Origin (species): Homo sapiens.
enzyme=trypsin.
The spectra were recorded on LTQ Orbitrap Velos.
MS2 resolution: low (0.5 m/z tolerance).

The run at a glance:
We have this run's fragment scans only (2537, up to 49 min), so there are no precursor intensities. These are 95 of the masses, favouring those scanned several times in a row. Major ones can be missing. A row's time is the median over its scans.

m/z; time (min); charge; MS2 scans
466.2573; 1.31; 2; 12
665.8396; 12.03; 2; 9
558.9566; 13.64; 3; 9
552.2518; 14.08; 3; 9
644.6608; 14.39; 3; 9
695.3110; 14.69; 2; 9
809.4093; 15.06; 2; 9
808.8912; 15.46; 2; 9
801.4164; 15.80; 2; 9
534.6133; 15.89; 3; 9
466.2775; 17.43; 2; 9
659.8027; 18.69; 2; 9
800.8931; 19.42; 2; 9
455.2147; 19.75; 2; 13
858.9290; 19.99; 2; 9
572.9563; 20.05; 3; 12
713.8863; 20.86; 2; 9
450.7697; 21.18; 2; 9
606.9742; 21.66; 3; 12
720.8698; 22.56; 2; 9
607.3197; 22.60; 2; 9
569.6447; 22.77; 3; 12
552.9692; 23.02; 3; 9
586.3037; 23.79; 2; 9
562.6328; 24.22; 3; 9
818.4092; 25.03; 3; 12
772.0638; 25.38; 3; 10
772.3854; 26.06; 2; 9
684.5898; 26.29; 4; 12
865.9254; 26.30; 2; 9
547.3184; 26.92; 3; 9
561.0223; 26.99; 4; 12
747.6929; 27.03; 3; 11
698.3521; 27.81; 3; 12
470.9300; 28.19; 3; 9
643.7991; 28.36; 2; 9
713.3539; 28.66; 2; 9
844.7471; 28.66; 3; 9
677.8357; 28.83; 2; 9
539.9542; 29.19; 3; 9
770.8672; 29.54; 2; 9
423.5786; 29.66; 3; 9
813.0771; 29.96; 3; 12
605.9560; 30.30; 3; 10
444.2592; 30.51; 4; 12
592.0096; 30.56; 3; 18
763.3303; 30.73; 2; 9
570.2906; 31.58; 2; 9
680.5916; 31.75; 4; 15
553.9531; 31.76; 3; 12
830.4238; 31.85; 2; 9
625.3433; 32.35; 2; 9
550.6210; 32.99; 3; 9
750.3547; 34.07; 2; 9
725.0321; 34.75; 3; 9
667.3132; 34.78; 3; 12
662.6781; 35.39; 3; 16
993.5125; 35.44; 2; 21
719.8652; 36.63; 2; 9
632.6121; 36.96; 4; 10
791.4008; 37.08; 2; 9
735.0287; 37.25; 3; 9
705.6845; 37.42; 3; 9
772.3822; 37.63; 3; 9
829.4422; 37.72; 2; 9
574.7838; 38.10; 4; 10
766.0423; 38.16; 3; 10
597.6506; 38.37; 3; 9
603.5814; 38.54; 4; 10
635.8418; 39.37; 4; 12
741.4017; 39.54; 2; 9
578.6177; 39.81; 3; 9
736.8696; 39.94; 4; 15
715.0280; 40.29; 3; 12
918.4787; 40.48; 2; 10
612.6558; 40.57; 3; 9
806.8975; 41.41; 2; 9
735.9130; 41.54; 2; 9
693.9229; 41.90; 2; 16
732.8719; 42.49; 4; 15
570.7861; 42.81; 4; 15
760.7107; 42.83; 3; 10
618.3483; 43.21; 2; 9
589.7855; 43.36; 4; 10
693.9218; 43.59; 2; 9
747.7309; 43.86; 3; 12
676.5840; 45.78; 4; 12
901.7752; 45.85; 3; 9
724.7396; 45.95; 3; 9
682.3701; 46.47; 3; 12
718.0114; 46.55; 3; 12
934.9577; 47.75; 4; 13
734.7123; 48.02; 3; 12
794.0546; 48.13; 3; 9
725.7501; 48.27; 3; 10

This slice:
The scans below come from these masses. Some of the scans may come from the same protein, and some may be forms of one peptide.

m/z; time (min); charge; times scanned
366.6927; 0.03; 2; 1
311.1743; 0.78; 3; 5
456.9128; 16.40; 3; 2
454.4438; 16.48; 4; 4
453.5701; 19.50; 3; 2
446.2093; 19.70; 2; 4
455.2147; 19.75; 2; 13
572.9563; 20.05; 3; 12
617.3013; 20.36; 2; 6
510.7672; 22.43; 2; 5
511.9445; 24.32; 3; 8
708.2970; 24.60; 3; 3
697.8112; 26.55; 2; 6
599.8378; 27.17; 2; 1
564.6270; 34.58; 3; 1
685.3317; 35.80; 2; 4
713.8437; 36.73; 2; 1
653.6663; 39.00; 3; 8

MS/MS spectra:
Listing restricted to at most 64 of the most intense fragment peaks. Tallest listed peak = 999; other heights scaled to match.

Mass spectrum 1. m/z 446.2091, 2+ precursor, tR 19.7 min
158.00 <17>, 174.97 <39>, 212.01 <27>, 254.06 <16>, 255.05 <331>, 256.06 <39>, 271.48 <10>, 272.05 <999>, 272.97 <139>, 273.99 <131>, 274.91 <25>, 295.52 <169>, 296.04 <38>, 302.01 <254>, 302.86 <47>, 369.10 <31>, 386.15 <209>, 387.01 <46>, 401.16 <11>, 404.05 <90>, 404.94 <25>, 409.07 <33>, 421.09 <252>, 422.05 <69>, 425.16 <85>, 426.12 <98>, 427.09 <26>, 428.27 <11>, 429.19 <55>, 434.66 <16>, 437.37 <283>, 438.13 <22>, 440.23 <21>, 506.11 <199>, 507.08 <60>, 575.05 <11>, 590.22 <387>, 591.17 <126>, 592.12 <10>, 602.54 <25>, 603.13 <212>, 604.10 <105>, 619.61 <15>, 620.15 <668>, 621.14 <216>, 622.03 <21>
Interpreted peaks: 174.97 -> y1 +R | 620.15 -> y6 | 255.05 -> b2-NH3 or y2-NH3 | 272.05 -> y2 or b2 | 603.13 -> b6-NH3 or y6-NH3 | 437.37 -> p-H2O++ | 621.14 -> y6 13C
Putative peptide: RDM[Oxidation]GGSPR
Conf.: moderate
Competing matches: RDMGGSP[Oxidation]R [very low]
The peaks do not settle the modification site.
Protein: Semaphorin-6C (SEMA6C, Q9H3T2)

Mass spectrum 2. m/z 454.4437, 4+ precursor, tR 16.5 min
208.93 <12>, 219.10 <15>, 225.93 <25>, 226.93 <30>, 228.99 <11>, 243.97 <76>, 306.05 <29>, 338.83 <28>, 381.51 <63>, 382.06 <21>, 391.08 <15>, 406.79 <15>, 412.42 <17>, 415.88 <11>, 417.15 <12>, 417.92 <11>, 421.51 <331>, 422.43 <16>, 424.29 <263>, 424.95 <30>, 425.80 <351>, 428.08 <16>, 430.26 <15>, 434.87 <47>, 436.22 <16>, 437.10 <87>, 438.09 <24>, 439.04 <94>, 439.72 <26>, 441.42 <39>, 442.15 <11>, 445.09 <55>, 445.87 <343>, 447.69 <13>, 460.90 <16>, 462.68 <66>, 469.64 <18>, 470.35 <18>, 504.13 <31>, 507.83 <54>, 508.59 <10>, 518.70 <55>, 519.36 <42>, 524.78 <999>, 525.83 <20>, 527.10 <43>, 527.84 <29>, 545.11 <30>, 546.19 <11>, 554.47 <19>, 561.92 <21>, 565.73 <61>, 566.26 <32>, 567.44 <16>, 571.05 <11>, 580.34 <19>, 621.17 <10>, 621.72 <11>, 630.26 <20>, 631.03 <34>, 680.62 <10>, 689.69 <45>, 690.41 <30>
Interpreted peaks: 306.05 -> y2 +MR | 437.10 -> y3 +M | 439.04 -> y7++ | 507.83 -> y8++ +H | 424.29 -> y10+++ +KQ | 524.78 -> y12+++ +WD | 243.97 -> b2 +DQ | 545.11 -> b4 +WD | 689.69 -> b11++ | 226.93 -> b2-NH3 | 438.09 -> y3 13C | 546.19 -> b4 13C
Putative peptide: DQWDKQHDMGHMMR
Conf.: very high
Competing matches: -
Protein: Fibronectin (FN1, P02751)

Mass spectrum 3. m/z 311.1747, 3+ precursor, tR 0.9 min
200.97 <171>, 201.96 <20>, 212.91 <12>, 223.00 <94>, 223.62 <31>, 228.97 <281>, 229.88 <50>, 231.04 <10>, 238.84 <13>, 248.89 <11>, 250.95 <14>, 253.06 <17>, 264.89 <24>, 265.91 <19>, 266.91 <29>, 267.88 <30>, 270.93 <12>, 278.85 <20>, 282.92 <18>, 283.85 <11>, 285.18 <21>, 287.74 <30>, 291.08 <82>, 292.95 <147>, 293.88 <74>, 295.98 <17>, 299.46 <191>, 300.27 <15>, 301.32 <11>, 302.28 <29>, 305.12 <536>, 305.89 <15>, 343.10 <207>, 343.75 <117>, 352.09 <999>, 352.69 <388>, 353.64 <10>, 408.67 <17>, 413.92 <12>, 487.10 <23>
Interpreted peaks: 352.09 -> y7++ | 228.97 -> b2 +DL | 305.12 -> p-H2O+++
Putative peptide: DLVVGTEAK
Conf.: moderate
Competing matches: -
Protein: Sterol regulatory element-binding protein 1 (SREBF1, P36956), if the peptide is right

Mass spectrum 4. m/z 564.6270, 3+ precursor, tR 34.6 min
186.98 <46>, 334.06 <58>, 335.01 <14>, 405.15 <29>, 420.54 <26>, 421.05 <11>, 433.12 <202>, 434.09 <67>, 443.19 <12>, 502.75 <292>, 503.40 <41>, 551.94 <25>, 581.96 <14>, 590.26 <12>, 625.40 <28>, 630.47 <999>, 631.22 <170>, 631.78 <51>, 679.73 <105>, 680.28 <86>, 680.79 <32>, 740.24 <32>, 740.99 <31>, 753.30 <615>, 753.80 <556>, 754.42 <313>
Interpreted peaks: 443.19 -> y4 | 590.26 -> y5 +F | 630.47 -> y11++ | 420.54 -> y11+++ | 679.73 -> y12++ +V | 753.30 -> y13++ +F | 502.75 -> y13+++ | 186.98 -> b2 +SV | 334.06 -> b3 +F | 433.12 -> b4 +V | 551.94 -> b10++ | 625.40 -> b11++ +F | 405.15 -> a4 | 434.09 -> b4 13C
Putative peptide: SVFVPPRDGFFGNPR
Conf.: high
Competing matches: -
Protein: Immunoglobulin heavy constant mu (IGHM, P01871) (or a close relative)

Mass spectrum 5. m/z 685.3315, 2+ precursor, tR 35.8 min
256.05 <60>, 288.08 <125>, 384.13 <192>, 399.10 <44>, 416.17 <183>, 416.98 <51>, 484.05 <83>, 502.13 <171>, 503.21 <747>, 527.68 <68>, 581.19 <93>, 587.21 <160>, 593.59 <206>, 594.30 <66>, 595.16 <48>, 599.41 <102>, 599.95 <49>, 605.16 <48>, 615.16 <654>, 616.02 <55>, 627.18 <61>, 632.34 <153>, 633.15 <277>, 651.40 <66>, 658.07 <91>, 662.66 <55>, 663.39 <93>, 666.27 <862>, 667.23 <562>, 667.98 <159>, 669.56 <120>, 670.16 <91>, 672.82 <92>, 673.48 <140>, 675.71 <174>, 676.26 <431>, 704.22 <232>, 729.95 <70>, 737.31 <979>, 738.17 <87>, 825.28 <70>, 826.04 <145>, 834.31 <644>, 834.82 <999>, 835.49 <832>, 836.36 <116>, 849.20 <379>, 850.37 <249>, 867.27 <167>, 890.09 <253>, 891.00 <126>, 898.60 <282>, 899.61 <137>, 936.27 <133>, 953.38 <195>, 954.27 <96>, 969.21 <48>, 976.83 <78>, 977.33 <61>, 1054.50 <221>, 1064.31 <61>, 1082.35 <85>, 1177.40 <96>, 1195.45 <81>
Interpreted peaks: 416.17 -> y3 +QLR | 503.21 -> y4 +S | 666.27 -> y5 +Y | 737.31 -> y6 +A | 850.37 -> y7 +I | 953.38 -> y8 +C | 1054.50 -> y9 +T | 527.68 -> y9++ | 633.15 -> b5 | 704.22 -> b6 +A | 867.27 -> b7 +Y | 1082.35 -> b9 +SQ | 1195.45 -> b10 +L | 399.10 -> b3-H2O | 502.13 -> b4-H2O | 615.16 -> b5-H2O | 849.20 -> b7-H2O | 936.27 -> b8-H2O | 1064.31 -> b9-H2O | 1177.40 -> b10-H2O | 605.16 -> a5 | 288.08 -> y2 or a2 | 676.26 -> p-H2O++ | 616.02 -> b5-H2O 13C | 738.17 -> y6 13C
Putative peptide: EWTCIAYSQLR
Conf.: very high
Competing matches: -
Protein: Fibronectin (FN1, P02751)

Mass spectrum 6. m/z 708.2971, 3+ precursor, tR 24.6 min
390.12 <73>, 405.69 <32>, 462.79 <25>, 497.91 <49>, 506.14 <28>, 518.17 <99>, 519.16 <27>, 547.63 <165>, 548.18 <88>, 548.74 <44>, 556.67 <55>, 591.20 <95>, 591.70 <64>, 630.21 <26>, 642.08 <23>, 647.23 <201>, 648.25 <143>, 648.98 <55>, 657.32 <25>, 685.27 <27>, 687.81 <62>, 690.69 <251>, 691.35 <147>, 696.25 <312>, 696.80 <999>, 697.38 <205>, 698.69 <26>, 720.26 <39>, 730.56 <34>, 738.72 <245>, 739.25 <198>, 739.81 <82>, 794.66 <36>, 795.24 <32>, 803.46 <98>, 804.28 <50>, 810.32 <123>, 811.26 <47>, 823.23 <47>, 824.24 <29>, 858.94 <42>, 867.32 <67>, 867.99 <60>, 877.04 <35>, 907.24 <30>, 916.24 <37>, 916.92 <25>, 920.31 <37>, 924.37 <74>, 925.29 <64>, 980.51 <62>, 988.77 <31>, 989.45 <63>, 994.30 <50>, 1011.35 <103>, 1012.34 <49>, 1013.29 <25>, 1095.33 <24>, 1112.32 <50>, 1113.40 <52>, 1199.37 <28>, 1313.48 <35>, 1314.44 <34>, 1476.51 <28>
Interpreted peaks: 390.12 -> y3 +DQK | 518.17 -> y4 +Q | 647.23 -> y5 +E | 810.32 -> y6 +Y | 405.69 -> y6++ | 924.37 -> y7 +N | 462.79 -> y7++ | 920.31 -> y15++ | 720.26 -> b6 | 823.23 -> b7 +C | 1199.37 -> b11 | 1313.48 -> b12 +N | 657.32 -> b12++ | 1476.51 -> b13 +Y | 738.72 -> b13++ | 803.46 -> b14++ +E | 867.32 -> b15++ +Q | 988.77 -> b17++ +DQ | 630.21 -> y5-NH3 | 591.20 -> b11-H2O++ | 547.63 -> b10-H2O++ or y9-H2O++ | 1011.35 -> y8 or b9 | 519.16 -> y4 13C | 811.26 -> y6 13C | 824.24 -> b7 13C | 1314.44 -> b12 13C
Putative peptide: [Gln->pyro-Glu]-QDGHLWCSTTSNYEQDQK
Conf.: very high
Competing matches: -
Protein: Fibronectin (FN1, P02751)

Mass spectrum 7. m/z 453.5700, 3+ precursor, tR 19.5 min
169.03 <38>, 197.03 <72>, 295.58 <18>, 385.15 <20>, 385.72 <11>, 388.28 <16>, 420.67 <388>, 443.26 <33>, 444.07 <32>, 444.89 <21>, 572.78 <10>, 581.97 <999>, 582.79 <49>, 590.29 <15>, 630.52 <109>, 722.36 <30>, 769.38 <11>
Compared with scan 4, the neutral mass is about 333.17 Da lighter. The peaks in common include scan 4's y4, y5, y11++ and y11+++.
Interpreted peaks: 443.26 -> y4 | 590.29 -> y5 +F | 581.97 -> y10++ | 630.52 -> y11++ +P | 420.67 -> y11+++ | 197.03 -> b2 +VP | 769.38 -> b7 | 169.03 -> a2
Putative peptide: VPPRDGFFGNPR
Conf.: high
Competing matches: -
Protein: Immunoglobulin heavy constant mu (IGHM, P01871) (or a close relative)

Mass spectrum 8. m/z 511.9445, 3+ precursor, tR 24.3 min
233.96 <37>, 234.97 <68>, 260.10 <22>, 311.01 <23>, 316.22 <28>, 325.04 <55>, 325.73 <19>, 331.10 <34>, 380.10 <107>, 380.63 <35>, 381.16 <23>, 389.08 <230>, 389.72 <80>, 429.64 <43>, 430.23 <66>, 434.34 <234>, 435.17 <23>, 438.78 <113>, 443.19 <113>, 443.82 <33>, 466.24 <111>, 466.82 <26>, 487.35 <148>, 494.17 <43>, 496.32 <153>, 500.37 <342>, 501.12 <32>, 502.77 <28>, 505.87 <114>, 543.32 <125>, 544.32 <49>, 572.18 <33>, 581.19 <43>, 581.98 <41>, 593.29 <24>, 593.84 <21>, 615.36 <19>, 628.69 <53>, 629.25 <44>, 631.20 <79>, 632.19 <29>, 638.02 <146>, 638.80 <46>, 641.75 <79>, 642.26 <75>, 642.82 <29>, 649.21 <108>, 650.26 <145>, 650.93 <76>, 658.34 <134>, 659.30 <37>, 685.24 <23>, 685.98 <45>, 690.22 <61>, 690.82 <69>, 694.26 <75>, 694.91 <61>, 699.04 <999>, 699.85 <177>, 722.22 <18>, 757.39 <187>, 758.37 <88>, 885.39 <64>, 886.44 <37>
Interpreted peaks: 260.10 -> y2 +IK | 430.23 -> y4 +GL | 543.32 -> y5 +I | 658.34 -> y6 +D | 757.39 -> y7 +V | 885.39 -> y8 +Q | 443.19 -> y8++ | 593.29 -> y10++ +YH | 650.26 -> y11++ +N | 699.04 -> y12++ +P | 466.24 -> y12+++ | 234.97 -> b2 +HP | 649.21 -> b5 +NYH | 389.08 -> b6++ +Q | 438.78 -> b7++ +V | 496.32 -> b8++ +D | 638.02 -> b11++ +IGL | 494.17 -> b4-H2O | 631.20 -> b5-H2O | 380.10 -> b6-H2O++ | 487.35 -> b8-H2O++ | 434.34 -> y8-H2O++ or y11+++ | 505.87 -> p-H2O+++ | 544.32 -> y5 13C | 659.30 -> y6 13C | 758.37 -> y7 13C | 886.44 -> y8 13C
Putative peptide: HPNYHQVDIGLIK
Conf.: very high
Competing matches: -
Protein: Haptoglobin-related protein (HPR, P00739)

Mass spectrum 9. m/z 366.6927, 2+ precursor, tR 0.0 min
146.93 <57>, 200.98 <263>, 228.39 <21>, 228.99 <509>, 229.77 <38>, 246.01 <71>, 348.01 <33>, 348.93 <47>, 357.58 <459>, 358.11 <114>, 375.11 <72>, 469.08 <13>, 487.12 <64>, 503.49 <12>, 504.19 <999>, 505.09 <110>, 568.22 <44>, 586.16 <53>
Interpreted peaks: no assignments
Putative peptide: no confident match

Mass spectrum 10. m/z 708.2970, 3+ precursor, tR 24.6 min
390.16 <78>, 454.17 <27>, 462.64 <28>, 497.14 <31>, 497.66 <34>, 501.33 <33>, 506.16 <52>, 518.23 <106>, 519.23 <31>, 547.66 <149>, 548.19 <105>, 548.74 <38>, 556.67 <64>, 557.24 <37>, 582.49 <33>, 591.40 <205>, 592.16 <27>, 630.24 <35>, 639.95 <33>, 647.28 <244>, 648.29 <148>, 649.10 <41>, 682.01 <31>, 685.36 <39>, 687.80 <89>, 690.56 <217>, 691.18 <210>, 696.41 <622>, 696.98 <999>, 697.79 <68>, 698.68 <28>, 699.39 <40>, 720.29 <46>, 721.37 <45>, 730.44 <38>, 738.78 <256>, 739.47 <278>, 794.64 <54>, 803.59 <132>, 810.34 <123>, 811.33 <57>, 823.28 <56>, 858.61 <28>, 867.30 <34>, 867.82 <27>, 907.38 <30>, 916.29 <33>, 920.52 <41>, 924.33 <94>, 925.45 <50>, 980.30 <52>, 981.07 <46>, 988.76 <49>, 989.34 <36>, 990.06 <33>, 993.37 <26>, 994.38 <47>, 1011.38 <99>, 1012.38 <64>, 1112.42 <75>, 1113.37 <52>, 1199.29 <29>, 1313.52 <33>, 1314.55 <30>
The same precursor as scan 6 and at about the same time. Shared peaks include that scan's b15++, y3, y4, y5, y6, y7, y7++ and y15++.
Interpreted peaks: 390.16 -> y3 +DQK | 518.23 -> y4 +Q | 647.28 -> y5 +E | 810.34 -> y6 +Y | 924.33 -> y7 +N | 462.64 -> y7++ | 920.52 -> y15++ | 720.29 -> b6 | 823.28 -> b7 +C | 1313.52 -> b12 | 738.78 -> b13++ +Y | 803.59 -> b14++ +E | 867.30 -> b15++ +Q | 630.24 -> y5-NH3 | 907.38 -> y7-NH3 | 591.40 -> b11-H2O++ | 547.66 -> b10-H2O++ or y9-H2O++ | 1011.38 -> y8 or b9 | 519.23 -> y4 13C | 811.33 -> y6 13C | 925.45 -> y7 13C | 1314.55 -> b12 13C
Putative peptide: [Gln->pyro-Glu]-QDGHLWCSTTSNYEQDQK
Conf.: very high
Competing matches: -
Protein: Fibronectin (FN1, P02751)

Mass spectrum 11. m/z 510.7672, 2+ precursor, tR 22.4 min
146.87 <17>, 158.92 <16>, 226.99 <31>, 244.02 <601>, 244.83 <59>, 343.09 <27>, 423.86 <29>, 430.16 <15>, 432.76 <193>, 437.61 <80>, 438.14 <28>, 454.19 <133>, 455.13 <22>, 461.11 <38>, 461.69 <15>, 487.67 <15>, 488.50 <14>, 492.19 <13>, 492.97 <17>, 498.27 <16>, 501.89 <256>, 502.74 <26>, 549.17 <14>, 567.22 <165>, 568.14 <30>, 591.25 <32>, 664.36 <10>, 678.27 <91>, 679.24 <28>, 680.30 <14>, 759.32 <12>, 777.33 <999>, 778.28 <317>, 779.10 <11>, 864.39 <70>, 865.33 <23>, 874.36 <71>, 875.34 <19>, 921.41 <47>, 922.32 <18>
Interpreted peaks: 244.02 -> y2 +PK | 343.09 -> y3 +V | 864.39 -> y8 | 432.76 -> y8++ | 678.27 -> b6 | 777.33 -> b7 +V | 874.36 -> b8 +P | 423.86 -> y8-H2O++ | 759.32 -> b7-H2O | 501.89 -> p-H2O++ | 679.24 -> b6 13C | 778.28 -> b7 13C | 865.33 -> y8 13C | 875.34 -> b8 13C
Putative peptide: RPCTYGVPK
Conf.: very high
Competing matches: -
Protein: General transcription factor II-I repeat domain-containing protein 1 (GTF2IRD1, Q9UHL9)

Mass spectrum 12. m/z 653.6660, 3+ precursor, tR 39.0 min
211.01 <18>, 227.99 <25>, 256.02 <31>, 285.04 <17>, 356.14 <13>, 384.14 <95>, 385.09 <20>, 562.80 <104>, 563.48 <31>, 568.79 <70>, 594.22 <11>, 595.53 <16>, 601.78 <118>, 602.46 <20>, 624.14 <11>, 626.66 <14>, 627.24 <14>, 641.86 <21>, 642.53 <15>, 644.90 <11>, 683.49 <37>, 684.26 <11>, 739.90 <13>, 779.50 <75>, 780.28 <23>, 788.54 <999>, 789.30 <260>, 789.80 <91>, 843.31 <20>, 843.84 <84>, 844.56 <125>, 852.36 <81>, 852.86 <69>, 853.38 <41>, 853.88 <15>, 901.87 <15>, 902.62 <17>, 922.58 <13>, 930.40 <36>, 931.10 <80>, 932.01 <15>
Interpreted peaks: 683.49 -> y12++ | 788.54 -> y14++ +PI | 852.36 -> y15++ +Q | 568.79 -> y15+++ | 601.78 -> y16+++ +V | 930.40 -> y17++ +G | 256.02 -> b3 +VGV | 384.14 -> b4 +Q | 779.50 -> y14-H2O++ | 843.31 -> y15-H2O++ | 562.80 -> y15-H2O+++ | 385.09 -> b4 13C
Putative peptide: VGVQPILNEHTFCVGMSK
Conf.: high
Competing matches: -
Protein: Haptoglobin-related protein (HPR, P00739)

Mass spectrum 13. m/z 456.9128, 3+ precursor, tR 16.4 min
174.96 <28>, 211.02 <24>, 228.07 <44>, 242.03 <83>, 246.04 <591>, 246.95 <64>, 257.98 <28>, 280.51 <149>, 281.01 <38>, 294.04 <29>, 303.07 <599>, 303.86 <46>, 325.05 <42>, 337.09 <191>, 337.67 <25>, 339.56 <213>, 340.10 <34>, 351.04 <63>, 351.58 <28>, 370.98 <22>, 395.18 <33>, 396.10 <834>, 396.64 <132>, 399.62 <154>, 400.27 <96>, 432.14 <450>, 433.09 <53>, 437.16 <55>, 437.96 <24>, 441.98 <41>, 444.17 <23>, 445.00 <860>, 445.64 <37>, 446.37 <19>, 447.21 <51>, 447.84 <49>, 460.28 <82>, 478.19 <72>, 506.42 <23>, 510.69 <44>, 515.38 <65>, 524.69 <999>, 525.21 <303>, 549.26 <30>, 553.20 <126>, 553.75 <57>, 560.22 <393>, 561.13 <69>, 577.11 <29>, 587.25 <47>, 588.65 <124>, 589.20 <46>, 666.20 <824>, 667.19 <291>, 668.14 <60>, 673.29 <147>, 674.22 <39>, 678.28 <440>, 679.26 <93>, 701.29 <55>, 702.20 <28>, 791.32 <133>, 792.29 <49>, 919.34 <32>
Interpreted peaks: 174.96 -> y1 +R | 246.04 -> y2 +A | 303.07 -> y3 +G | 432.14 -> y4 +E | 560.22 -> y5 +Q | 280.51 -> y5++ | 673.29 -> y6 +L | 337.09 -> y6++ | 437.16 -> y8++ +AE | 515.38 -> y9++ +R | 340.10 -> b3 +EPL | 228.07 -> y2-H2O | 478.19 -> b4-H2O | 549.26 -> b5-H2O | 678.28 -> b6-H2O | 339.56 -> b6-H2O++ | 791.32 -> b7-H2O | 460.28 -> b8-H2O++ | 524.69 -> b9-H2O++ | 553.20 -> b10-H2O++ | 588.65 -> b11-H2O++ | 396.64 -> b7-NH3++ or b7-H2O++ | 433.09 -> y4 13C | 561.13 -> y5 13C | 674.22 -> y6 13C | 679.26 -> b6-H2O 13C | 792.29 -> b7-H2O 13C
Putative peptide: EPLRAELQEGAR
Conf.: very high
Competing matches: -
Protein: Apolipoprotein A-I (APOA1, P02647)

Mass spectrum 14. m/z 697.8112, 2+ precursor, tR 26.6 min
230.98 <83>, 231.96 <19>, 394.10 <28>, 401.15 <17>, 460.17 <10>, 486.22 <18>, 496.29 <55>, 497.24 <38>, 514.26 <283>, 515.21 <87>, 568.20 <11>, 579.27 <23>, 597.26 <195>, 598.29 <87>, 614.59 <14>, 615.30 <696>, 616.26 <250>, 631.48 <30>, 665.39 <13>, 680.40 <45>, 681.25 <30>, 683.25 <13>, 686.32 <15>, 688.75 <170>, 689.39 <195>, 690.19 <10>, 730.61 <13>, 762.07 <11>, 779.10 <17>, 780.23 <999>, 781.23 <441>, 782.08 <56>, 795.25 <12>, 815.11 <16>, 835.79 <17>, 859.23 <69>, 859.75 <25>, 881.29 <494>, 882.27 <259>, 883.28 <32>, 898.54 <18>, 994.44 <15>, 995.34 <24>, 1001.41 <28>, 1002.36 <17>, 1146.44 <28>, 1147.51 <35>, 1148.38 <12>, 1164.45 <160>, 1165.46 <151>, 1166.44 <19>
Interpreted peaks: 230.98 -> y2 +PD | 394.10 -> y3 +Y | 568.20 -> y5 +AC | 780.23 -> y7 +PD | 881.29 -> y8 +T | 514.26 -> b5 | 615.30 -> b6 +T | 1001.41 -> b10 | 1164.45 -> b11 +Y | 496.29 -> b5-H2O | 597.26 -> b6-H2O | 1146.44 -> b11-H2O | 1147.51 -> b11-NH3 | 688.75 -> p-H2O++ | 515.21 -> b5 13C | 598.29 -> b6-H2O 13C | 616.26 -> b6 13C | 781.23 -> y7 13C | 882.27 -> y8 13C | 1002.36 -> b10 13C
Putative peptide: VETALTPDACYPD
Conf.: very high
Competing matches: -
Protein: Immunoglobulin J chain (JCHAIN, P01591)

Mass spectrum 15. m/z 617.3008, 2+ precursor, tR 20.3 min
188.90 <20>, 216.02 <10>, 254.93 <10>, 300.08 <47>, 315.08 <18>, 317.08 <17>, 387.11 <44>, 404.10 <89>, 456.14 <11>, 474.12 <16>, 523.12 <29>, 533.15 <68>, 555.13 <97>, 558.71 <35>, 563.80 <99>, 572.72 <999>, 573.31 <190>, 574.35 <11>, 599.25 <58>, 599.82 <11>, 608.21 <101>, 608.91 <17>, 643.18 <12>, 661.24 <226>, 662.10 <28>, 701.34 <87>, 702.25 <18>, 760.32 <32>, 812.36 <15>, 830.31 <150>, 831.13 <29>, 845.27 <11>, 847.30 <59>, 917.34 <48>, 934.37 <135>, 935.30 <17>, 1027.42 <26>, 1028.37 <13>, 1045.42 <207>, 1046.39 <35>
Interpreted peaks: 317.08 -> y3 +QVA | 404.10 -> y4 +S | 533.15 -> y5 +E | 661.24 -> y6 +Q | 760.32 -> y7 +V | 847.30 -> y8 +S | 934.37 -> y9 +S | 474.12 -> b5 | 573.31 -> b6 +V | 701.34 -> b7 +Q | 830.31 -> b8 +E | 1045.42 -> b10 +SQ | 456.14 -> b5-H2O | 555.13 -> b6-H2O | 1027.42 -> b10-H2O | 608.21 -> p-H2O++ | 574.35 -> b6 13C | 662.10 -> y6 13C | 702.25 -> b7 13C | 831.13 -> b8 13C | 935.30 -> y9 13C | 1046.39 -> b10 13C
Putative peptide: DALSSVQESQVA
Conf.: very high
Competing matches: -
Protein: Apolipoprotein C-III (APOC3, P02656)

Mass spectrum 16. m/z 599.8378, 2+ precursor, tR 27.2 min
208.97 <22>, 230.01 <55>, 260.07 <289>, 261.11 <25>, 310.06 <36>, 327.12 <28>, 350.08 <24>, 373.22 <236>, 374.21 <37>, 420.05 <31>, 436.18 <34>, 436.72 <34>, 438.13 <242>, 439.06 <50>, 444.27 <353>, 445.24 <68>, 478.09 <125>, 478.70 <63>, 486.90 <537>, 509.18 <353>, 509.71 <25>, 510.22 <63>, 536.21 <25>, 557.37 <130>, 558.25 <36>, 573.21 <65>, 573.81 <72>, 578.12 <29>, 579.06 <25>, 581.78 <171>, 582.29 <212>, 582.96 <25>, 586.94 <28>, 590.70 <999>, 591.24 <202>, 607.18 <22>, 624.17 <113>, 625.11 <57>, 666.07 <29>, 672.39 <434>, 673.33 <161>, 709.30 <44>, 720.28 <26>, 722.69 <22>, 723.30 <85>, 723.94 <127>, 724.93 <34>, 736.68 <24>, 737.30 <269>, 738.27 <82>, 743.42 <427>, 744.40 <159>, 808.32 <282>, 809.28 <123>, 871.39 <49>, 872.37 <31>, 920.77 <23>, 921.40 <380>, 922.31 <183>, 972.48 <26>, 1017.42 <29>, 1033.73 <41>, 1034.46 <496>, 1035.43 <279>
Interpreted peaks: 260.07 -> y2 +LK | 373.22 -> y3 +L | 444.27 -> y4 +A | 557.37 -> y5 +I | 672.39 -> y6 +D | 743.42 -> y7 +A | 871.39 -> y8 +Q | 972.48 -> y9 +T | 486.90 -> y9++ | 208.97 -> b2-H2O | 310.06 -> b3-H2O | 438.13 -> b4-H2O | 509.18 -> b5-H2O | 624.17 -> b6-H2O | 737.30 -> b7-H2O | 808.32 -> b8-H2O | 921.40 -> b9-H2O | 1034.46 -> b10-H2O | 590.70 -> p-H2O++ | 374.21 -> y3 13C | 445.24 -> y4 13C | 558.25 -> y5 13C | 673.33 -> y6 13C | 744.40 -> y7 13C | 809.28 -> b8-H2O 13C | 872.37 -> y8 13C | 922.31 -> b9-H2O 13C | 1035.43 -> b10-H2O 13C
Putative peptide: EPTQADIALLK
Conf.: very high
Competing matches: -
Protein: Apolipoprotein(a) (LPA, P08519)

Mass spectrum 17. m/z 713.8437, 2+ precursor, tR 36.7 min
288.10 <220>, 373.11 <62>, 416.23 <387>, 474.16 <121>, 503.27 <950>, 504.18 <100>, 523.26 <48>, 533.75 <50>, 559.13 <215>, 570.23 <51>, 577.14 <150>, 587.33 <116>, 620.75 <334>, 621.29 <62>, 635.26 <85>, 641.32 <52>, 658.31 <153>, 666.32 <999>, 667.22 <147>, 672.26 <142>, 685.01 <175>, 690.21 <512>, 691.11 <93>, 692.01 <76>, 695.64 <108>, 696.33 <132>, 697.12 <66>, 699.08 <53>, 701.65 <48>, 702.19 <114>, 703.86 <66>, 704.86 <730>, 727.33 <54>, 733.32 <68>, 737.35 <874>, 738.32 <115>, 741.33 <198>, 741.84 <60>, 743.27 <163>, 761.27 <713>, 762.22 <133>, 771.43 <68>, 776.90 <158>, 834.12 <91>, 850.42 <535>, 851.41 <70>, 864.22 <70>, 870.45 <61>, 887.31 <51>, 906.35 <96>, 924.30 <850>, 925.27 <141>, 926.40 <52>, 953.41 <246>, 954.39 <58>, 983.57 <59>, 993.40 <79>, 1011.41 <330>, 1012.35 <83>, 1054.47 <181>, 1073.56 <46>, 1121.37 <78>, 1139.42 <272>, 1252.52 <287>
Against scan 5, the neutral mass is about 57.02 Da heavier. Recurring here: scan 5's y3, y4, y5, y6, y7, y8 and y9. Shifted by that mass: scan 5's b5 to 690.21 (b6 here), b6 to 761.27 (b7 here), b7 to 924.30 (b8 here), b9 to 1139.42 (b10 here), b10 to 1252.52 (b11 here).
Interpreted peaks: 288.10 -> y2 +LR | 416.23 -> y3 +Q | 503.27 -> y4 +S | 666.32 -> y5 +Y | 737.35 -> y6 +A | 850.42 -> y7 +I | 953.41 -> y8 +C | 1054.47 -> y9 +T | 620.75 -> y10++ +W | 373.11 -> b3 +GEW | 474.16 -> b4 +T | 577.14 -> b5 +C | 690.21 -> b6 +I | 761.27 -> b7 +A | 924.30 -> b8 +Y | 1011.41 -> b9 +S | 1139.42 -> b10 +Q | 1252.52 -> b11 +L | 559.13 -> b5-H2O | 672.26 -> b6-H2O | 743.27 -> b7-H2O | 906.35 -> b8-H2O | 993.40 -> b9-H2O | 1121.37 -> b10-H2O | 733.32 -> a7 | 704.86 -> p-H2O++ | 504.18 -> y4 13C | 667.22 -> y5 13C | 691.11 -> b6 13C | 738.32 -> y6 13C | 762.22 -> b7 13C | 851.41 -> y7 13C | 925.27 -> b8 13C | 954.39 -> y8 13C | 1012.35 -> b9 13C
Putative peptide: GEWTCIAYSQLR
Conf.: very high
Competing matches: -
Protein: Fibronectin (FN1, P02751)

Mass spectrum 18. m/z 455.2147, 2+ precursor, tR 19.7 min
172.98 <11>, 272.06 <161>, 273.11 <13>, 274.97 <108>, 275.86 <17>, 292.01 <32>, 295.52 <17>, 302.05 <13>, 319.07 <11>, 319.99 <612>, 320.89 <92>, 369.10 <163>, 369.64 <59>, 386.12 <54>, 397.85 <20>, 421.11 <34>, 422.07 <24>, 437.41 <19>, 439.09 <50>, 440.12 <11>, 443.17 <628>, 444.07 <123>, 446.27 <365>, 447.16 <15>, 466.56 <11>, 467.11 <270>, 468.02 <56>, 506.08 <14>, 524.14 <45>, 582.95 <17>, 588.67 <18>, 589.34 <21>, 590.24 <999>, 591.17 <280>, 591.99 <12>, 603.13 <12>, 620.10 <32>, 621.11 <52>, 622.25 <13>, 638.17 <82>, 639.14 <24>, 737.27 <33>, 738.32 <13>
Relative to scan 7, this peptide measures about 449.27 Da lighter. The peaks in common include that scan's y4 and y5. Shifted by that mass: scan 7's b7 to 319.99 (b3 here).
Interpreted peaks: 272.06 -> y2 +PR | 386.12 -> y3 +N | 443.17 -> y4 +G | 590.24 -> y5 +F | 737.27 -> y6 +F | 397.85 -> y7++ +G | 319.99 -> b3 +DGF | 467.11 -> b4 +F | 524.14 -> b5 +G | 638.17 -> b6 +N | 620.10 -> b6-H2O | 621.11 -> b6-NH3 | 292.01 -> a3 | 439.09 -> a4 | 369.10 -> y3-NH3 or y6++ | 446.27 -> p-H2O++ | 444.07 -> y4 13C | 468.02 -> b4 13C | 591.17 -> y5 13C | 622.25 -> b6-NH3 13C | 639.14 -> b6 13C | 738.32 -> y6 13C
Putative peptide: DGFFGNPR
Conf.: very high
Competing matches: -
Protein: Immunoglobulin heavy constant mu (IGHM, P01871) (or a close relative)

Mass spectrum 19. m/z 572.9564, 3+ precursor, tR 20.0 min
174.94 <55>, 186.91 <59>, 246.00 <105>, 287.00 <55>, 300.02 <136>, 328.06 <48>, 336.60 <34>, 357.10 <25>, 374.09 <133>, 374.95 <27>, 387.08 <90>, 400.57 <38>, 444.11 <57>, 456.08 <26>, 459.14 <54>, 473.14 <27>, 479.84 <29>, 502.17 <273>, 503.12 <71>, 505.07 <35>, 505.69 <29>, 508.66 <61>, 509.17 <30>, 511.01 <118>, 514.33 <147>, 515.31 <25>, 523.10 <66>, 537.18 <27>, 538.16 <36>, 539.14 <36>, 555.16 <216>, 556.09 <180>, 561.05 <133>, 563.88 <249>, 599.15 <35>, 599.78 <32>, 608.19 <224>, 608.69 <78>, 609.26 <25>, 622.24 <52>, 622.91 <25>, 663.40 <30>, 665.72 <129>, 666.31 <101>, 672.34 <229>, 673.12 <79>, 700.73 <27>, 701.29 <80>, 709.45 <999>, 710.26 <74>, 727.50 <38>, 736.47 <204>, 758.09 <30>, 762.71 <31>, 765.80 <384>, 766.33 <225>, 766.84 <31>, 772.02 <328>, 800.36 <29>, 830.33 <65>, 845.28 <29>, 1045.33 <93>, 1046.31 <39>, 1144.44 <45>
Compared with scan 15, the neutral mass is about 483.26 Da heavier. Recurring here: scan 15's b7, b8 and b10. Shifted by that mass: that scan's y3 to 800.36 (y7 here).
Interpreted peaks: 174.94 -> y1 +R | 246.00 -> y2 +A | 374.09 -> y3 +Q | 502.17 -> y4 +Q | 336.60 -> y6++ +VA | 800.36 -> y7 +Q | 400.57 -> y7++ | 444.11 -> y8++ +S | 508.66 -> y9++ +E | 622.24 -> y11++ +VQ | 665.72 -> y12++ +S | 709.45 -> y13++ +S | 765.80 -> y14++ +L | 186.91 -> b2 +DA | 300.02 -> b3 +L | 387.08 -> b4 +S | 701.29 -> b7 +SVQ | 830.33 -> b8 +E | 459.14 -> b9++ +S | 1045.33 -> b10 +Q | 523.10 -> b10++ | 608.19 -> b12++ +VA | 736.47 -> b14++ +QQ | 772.02 -> b15++ +A | 357.10 -> y3-NH3 | 456.08 -> b5-H2O | 514.33 -> b10-H2O++ | 599.15 -> b12-H2O++ | 762.71 -> b15-H2O++ | 555.16 -> b6-H2O or y5-H2O | 563.88 -> b11-H2O++ or y10-H2O++ | 672.34 -> y6 or b13++ | 374.95 -> y3 13C | 503.12 -> y4 13C | 1046.31 -> b10 13C
Putative peptide: DALSSVQESQVAQQAR
Conf.: very high
Competing matches: -
Protein: Apolipoprotein C-III (APOC3, P02656)

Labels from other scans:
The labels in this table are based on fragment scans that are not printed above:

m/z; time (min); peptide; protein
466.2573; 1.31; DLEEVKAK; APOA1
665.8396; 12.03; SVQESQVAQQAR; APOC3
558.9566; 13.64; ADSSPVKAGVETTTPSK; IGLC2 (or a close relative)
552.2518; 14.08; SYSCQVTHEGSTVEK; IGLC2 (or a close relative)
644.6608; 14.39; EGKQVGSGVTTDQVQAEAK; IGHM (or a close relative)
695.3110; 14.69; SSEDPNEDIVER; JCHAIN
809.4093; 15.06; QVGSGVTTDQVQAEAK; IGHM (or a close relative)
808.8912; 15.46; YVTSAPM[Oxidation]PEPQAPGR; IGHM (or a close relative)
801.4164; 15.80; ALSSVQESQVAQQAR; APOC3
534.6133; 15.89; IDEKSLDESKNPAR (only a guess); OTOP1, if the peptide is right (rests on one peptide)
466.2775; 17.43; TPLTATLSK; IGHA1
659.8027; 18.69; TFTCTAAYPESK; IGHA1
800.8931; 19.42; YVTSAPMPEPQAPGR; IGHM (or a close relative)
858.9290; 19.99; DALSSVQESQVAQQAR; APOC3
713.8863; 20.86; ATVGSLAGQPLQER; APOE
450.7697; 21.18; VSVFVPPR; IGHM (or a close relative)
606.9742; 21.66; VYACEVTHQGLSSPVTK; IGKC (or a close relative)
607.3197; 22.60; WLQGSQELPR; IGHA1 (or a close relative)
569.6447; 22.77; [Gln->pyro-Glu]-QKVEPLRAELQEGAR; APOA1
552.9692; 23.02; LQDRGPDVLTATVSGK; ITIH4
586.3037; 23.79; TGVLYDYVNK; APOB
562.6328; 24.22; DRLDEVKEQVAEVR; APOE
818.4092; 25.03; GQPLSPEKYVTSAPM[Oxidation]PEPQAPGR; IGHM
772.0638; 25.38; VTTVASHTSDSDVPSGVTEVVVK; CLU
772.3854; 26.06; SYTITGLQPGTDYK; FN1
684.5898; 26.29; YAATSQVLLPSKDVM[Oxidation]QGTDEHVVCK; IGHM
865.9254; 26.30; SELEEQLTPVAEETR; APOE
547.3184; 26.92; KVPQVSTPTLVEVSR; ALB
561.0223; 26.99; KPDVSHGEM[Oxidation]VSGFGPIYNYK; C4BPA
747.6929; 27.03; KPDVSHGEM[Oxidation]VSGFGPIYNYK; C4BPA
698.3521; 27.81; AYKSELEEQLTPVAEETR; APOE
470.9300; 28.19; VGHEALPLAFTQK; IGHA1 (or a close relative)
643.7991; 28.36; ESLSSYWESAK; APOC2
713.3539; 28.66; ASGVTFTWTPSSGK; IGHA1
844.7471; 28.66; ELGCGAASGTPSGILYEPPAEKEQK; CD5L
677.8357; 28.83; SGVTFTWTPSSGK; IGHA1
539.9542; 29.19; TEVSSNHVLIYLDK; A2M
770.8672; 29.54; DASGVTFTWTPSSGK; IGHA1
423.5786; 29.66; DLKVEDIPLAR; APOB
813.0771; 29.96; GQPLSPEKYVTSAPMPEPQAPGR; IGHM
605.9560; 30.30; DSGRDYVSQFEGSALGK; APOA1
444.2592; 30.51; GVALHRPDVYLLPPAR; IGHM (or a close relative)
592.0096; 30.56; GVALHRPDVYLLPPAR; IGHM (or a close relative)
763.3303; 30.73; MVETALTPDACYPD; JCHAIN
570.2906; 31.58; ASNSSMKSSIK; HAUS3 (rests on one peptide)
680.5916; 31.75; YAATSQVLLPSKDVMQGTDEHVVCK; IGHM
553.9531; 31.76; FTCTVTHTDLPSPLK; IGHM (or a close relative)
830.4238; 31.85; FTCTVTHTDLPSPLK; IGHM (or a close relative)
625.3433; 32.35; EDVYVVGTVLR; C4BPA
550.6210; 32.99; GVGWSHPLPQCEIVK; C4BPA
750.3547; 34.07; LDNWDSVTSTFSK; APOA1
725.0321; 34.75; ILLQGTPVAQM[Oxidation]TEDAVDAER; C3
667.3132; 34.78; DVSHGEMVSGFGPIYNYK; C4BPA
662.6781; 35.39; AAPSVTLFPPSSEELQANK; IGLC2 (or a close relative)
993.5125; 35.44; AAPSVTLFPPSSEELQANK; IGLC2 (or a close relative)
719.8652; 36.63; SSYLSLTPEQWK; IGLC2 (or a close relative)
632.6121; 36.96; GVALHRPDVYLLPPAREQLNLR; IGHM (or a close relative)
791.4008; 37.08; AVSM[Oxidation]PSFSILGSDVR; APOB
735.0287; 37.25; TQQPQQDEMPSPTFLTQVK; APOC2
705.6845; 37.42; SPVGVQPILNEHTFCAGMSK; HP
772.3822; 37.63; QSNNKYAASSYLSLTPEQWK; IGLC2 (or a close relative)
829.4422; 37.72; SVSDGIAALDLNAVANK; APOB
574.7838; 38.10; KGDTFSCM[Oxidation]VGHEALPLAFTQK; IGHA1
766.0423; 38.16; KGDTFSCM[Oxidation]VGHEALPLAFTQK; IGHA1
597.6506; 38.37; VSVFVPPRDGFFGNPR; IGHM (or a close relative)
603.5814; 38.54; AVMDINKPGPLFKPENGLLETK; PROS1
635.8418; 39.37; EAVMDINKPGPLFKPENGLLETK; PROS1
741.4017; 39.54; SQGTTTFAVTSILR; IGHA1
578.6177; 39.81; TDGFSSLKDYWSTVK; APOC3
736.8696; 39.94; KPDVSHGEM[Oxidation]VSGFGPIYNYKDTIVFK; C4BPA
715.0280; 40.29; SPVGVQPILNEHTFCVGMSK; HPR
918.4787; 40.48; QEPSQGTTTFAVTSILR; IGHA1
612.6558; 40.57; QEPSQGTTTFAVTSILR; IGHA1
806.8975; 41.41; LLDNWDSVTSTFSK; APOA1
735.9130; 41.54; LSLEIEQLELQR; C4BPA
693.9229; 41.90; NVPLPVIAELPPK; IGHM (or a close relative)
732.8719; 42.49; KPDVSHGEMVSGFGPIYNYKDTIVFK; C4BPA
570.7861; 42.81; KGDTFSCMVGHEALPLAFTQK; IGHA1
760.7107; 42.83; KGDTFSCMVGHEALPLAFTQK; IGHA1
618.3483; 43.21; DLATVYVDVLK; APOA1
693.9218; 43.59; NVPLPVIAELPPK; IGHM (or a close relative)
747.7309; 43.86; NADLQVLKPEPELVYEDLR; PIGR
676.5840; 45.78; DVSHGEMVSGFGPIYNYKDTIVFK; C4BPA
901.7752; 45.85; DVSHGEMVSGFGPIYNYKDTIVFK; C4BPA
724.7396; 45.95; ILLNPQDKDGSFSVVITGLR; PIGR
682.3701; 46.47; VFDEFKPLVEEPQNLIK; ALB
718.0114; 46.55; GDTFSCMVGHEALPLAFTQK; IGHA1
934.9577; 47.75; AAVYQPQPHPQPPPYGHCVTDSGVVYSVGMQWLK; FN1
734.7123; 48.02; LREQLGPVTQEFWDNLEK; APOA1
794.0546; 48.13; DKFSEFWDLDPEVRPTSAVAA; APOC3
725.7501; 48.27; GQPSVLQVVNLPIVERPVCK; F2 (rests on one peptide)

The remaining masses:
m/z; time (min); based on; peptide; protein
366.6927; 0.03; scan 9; unknown; -
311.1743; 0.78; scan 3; DLVVGTEAK (uncertain); SREBF1, if the peptide is right
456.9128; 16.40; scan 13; EPLRAELQEGAR; APOA1
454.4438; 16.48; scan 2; DQWDKQHDMGHMMR; FN1
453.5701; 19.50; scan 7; VPPRDGFFGNPR; IGHM (or a close relative)
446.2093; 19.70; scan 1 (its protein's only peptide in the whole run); RDM[Oxidation]GGSPR (site uncertain); SEMA6C (rests on one peptide)
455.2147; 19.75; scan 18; DGFFGNPR; IGHM (or a close relative)
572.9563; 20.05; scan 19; DALSSVQESQVAQQAR; APOC3
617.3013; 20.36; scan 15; DALSSVQESQVA; APOC3
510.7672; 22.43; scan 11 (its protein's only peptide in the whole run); RPCTYGVPK; GTF2IRD1 (rests on one peptide)
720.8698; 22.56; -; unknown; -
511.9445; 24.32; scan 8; HPNYHQVDIGLIK; HPR
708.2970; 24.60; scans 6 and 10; [Gln->pyro-Glu]-QDGHLWCSTTSNYEQDQK; FN1
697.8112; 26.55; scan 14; VETALTPDACYPD; JCHAIN
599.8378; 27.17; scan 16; EPTQADIALLK; LPA
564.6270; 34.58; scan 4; SVFVPPRDGFFGNPR; IGHM (or a close relative)
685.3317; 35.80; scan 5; EWTCIAYSQLR; FN1
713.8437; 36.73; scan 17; GEWTCIAYSQLR; FN1
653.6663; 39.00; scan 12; VGVQPILNEHTFCVGMSK; HPR
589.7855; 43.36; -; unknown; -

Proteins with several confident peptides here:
- Scans 2, 5, 6, 10 and 17: 4 peptides of Fibronectin (FN1, P02751). These scans cover residues 380-397, 482-495 and 504-515 of its 2477 residues.
- Scans 4, 7 and 18: 3 peptides of Immunoglobulin heavy constant mu (IGHM, P01871). These scans cover residues 114-128 of its 474 residues. Each could also come from a close relative.
- Scans 8 and 12: 2 peptides of Haptoglobin-related protein (HPR, P00739). These scans cover residues 181-193 and 270-287 of its 348 residues.
- Scans 15 and 19: 2 peptides of Apolipoprotein C-III (APOC3, P02656). These scans cover residues 45-60 of its 99 residues.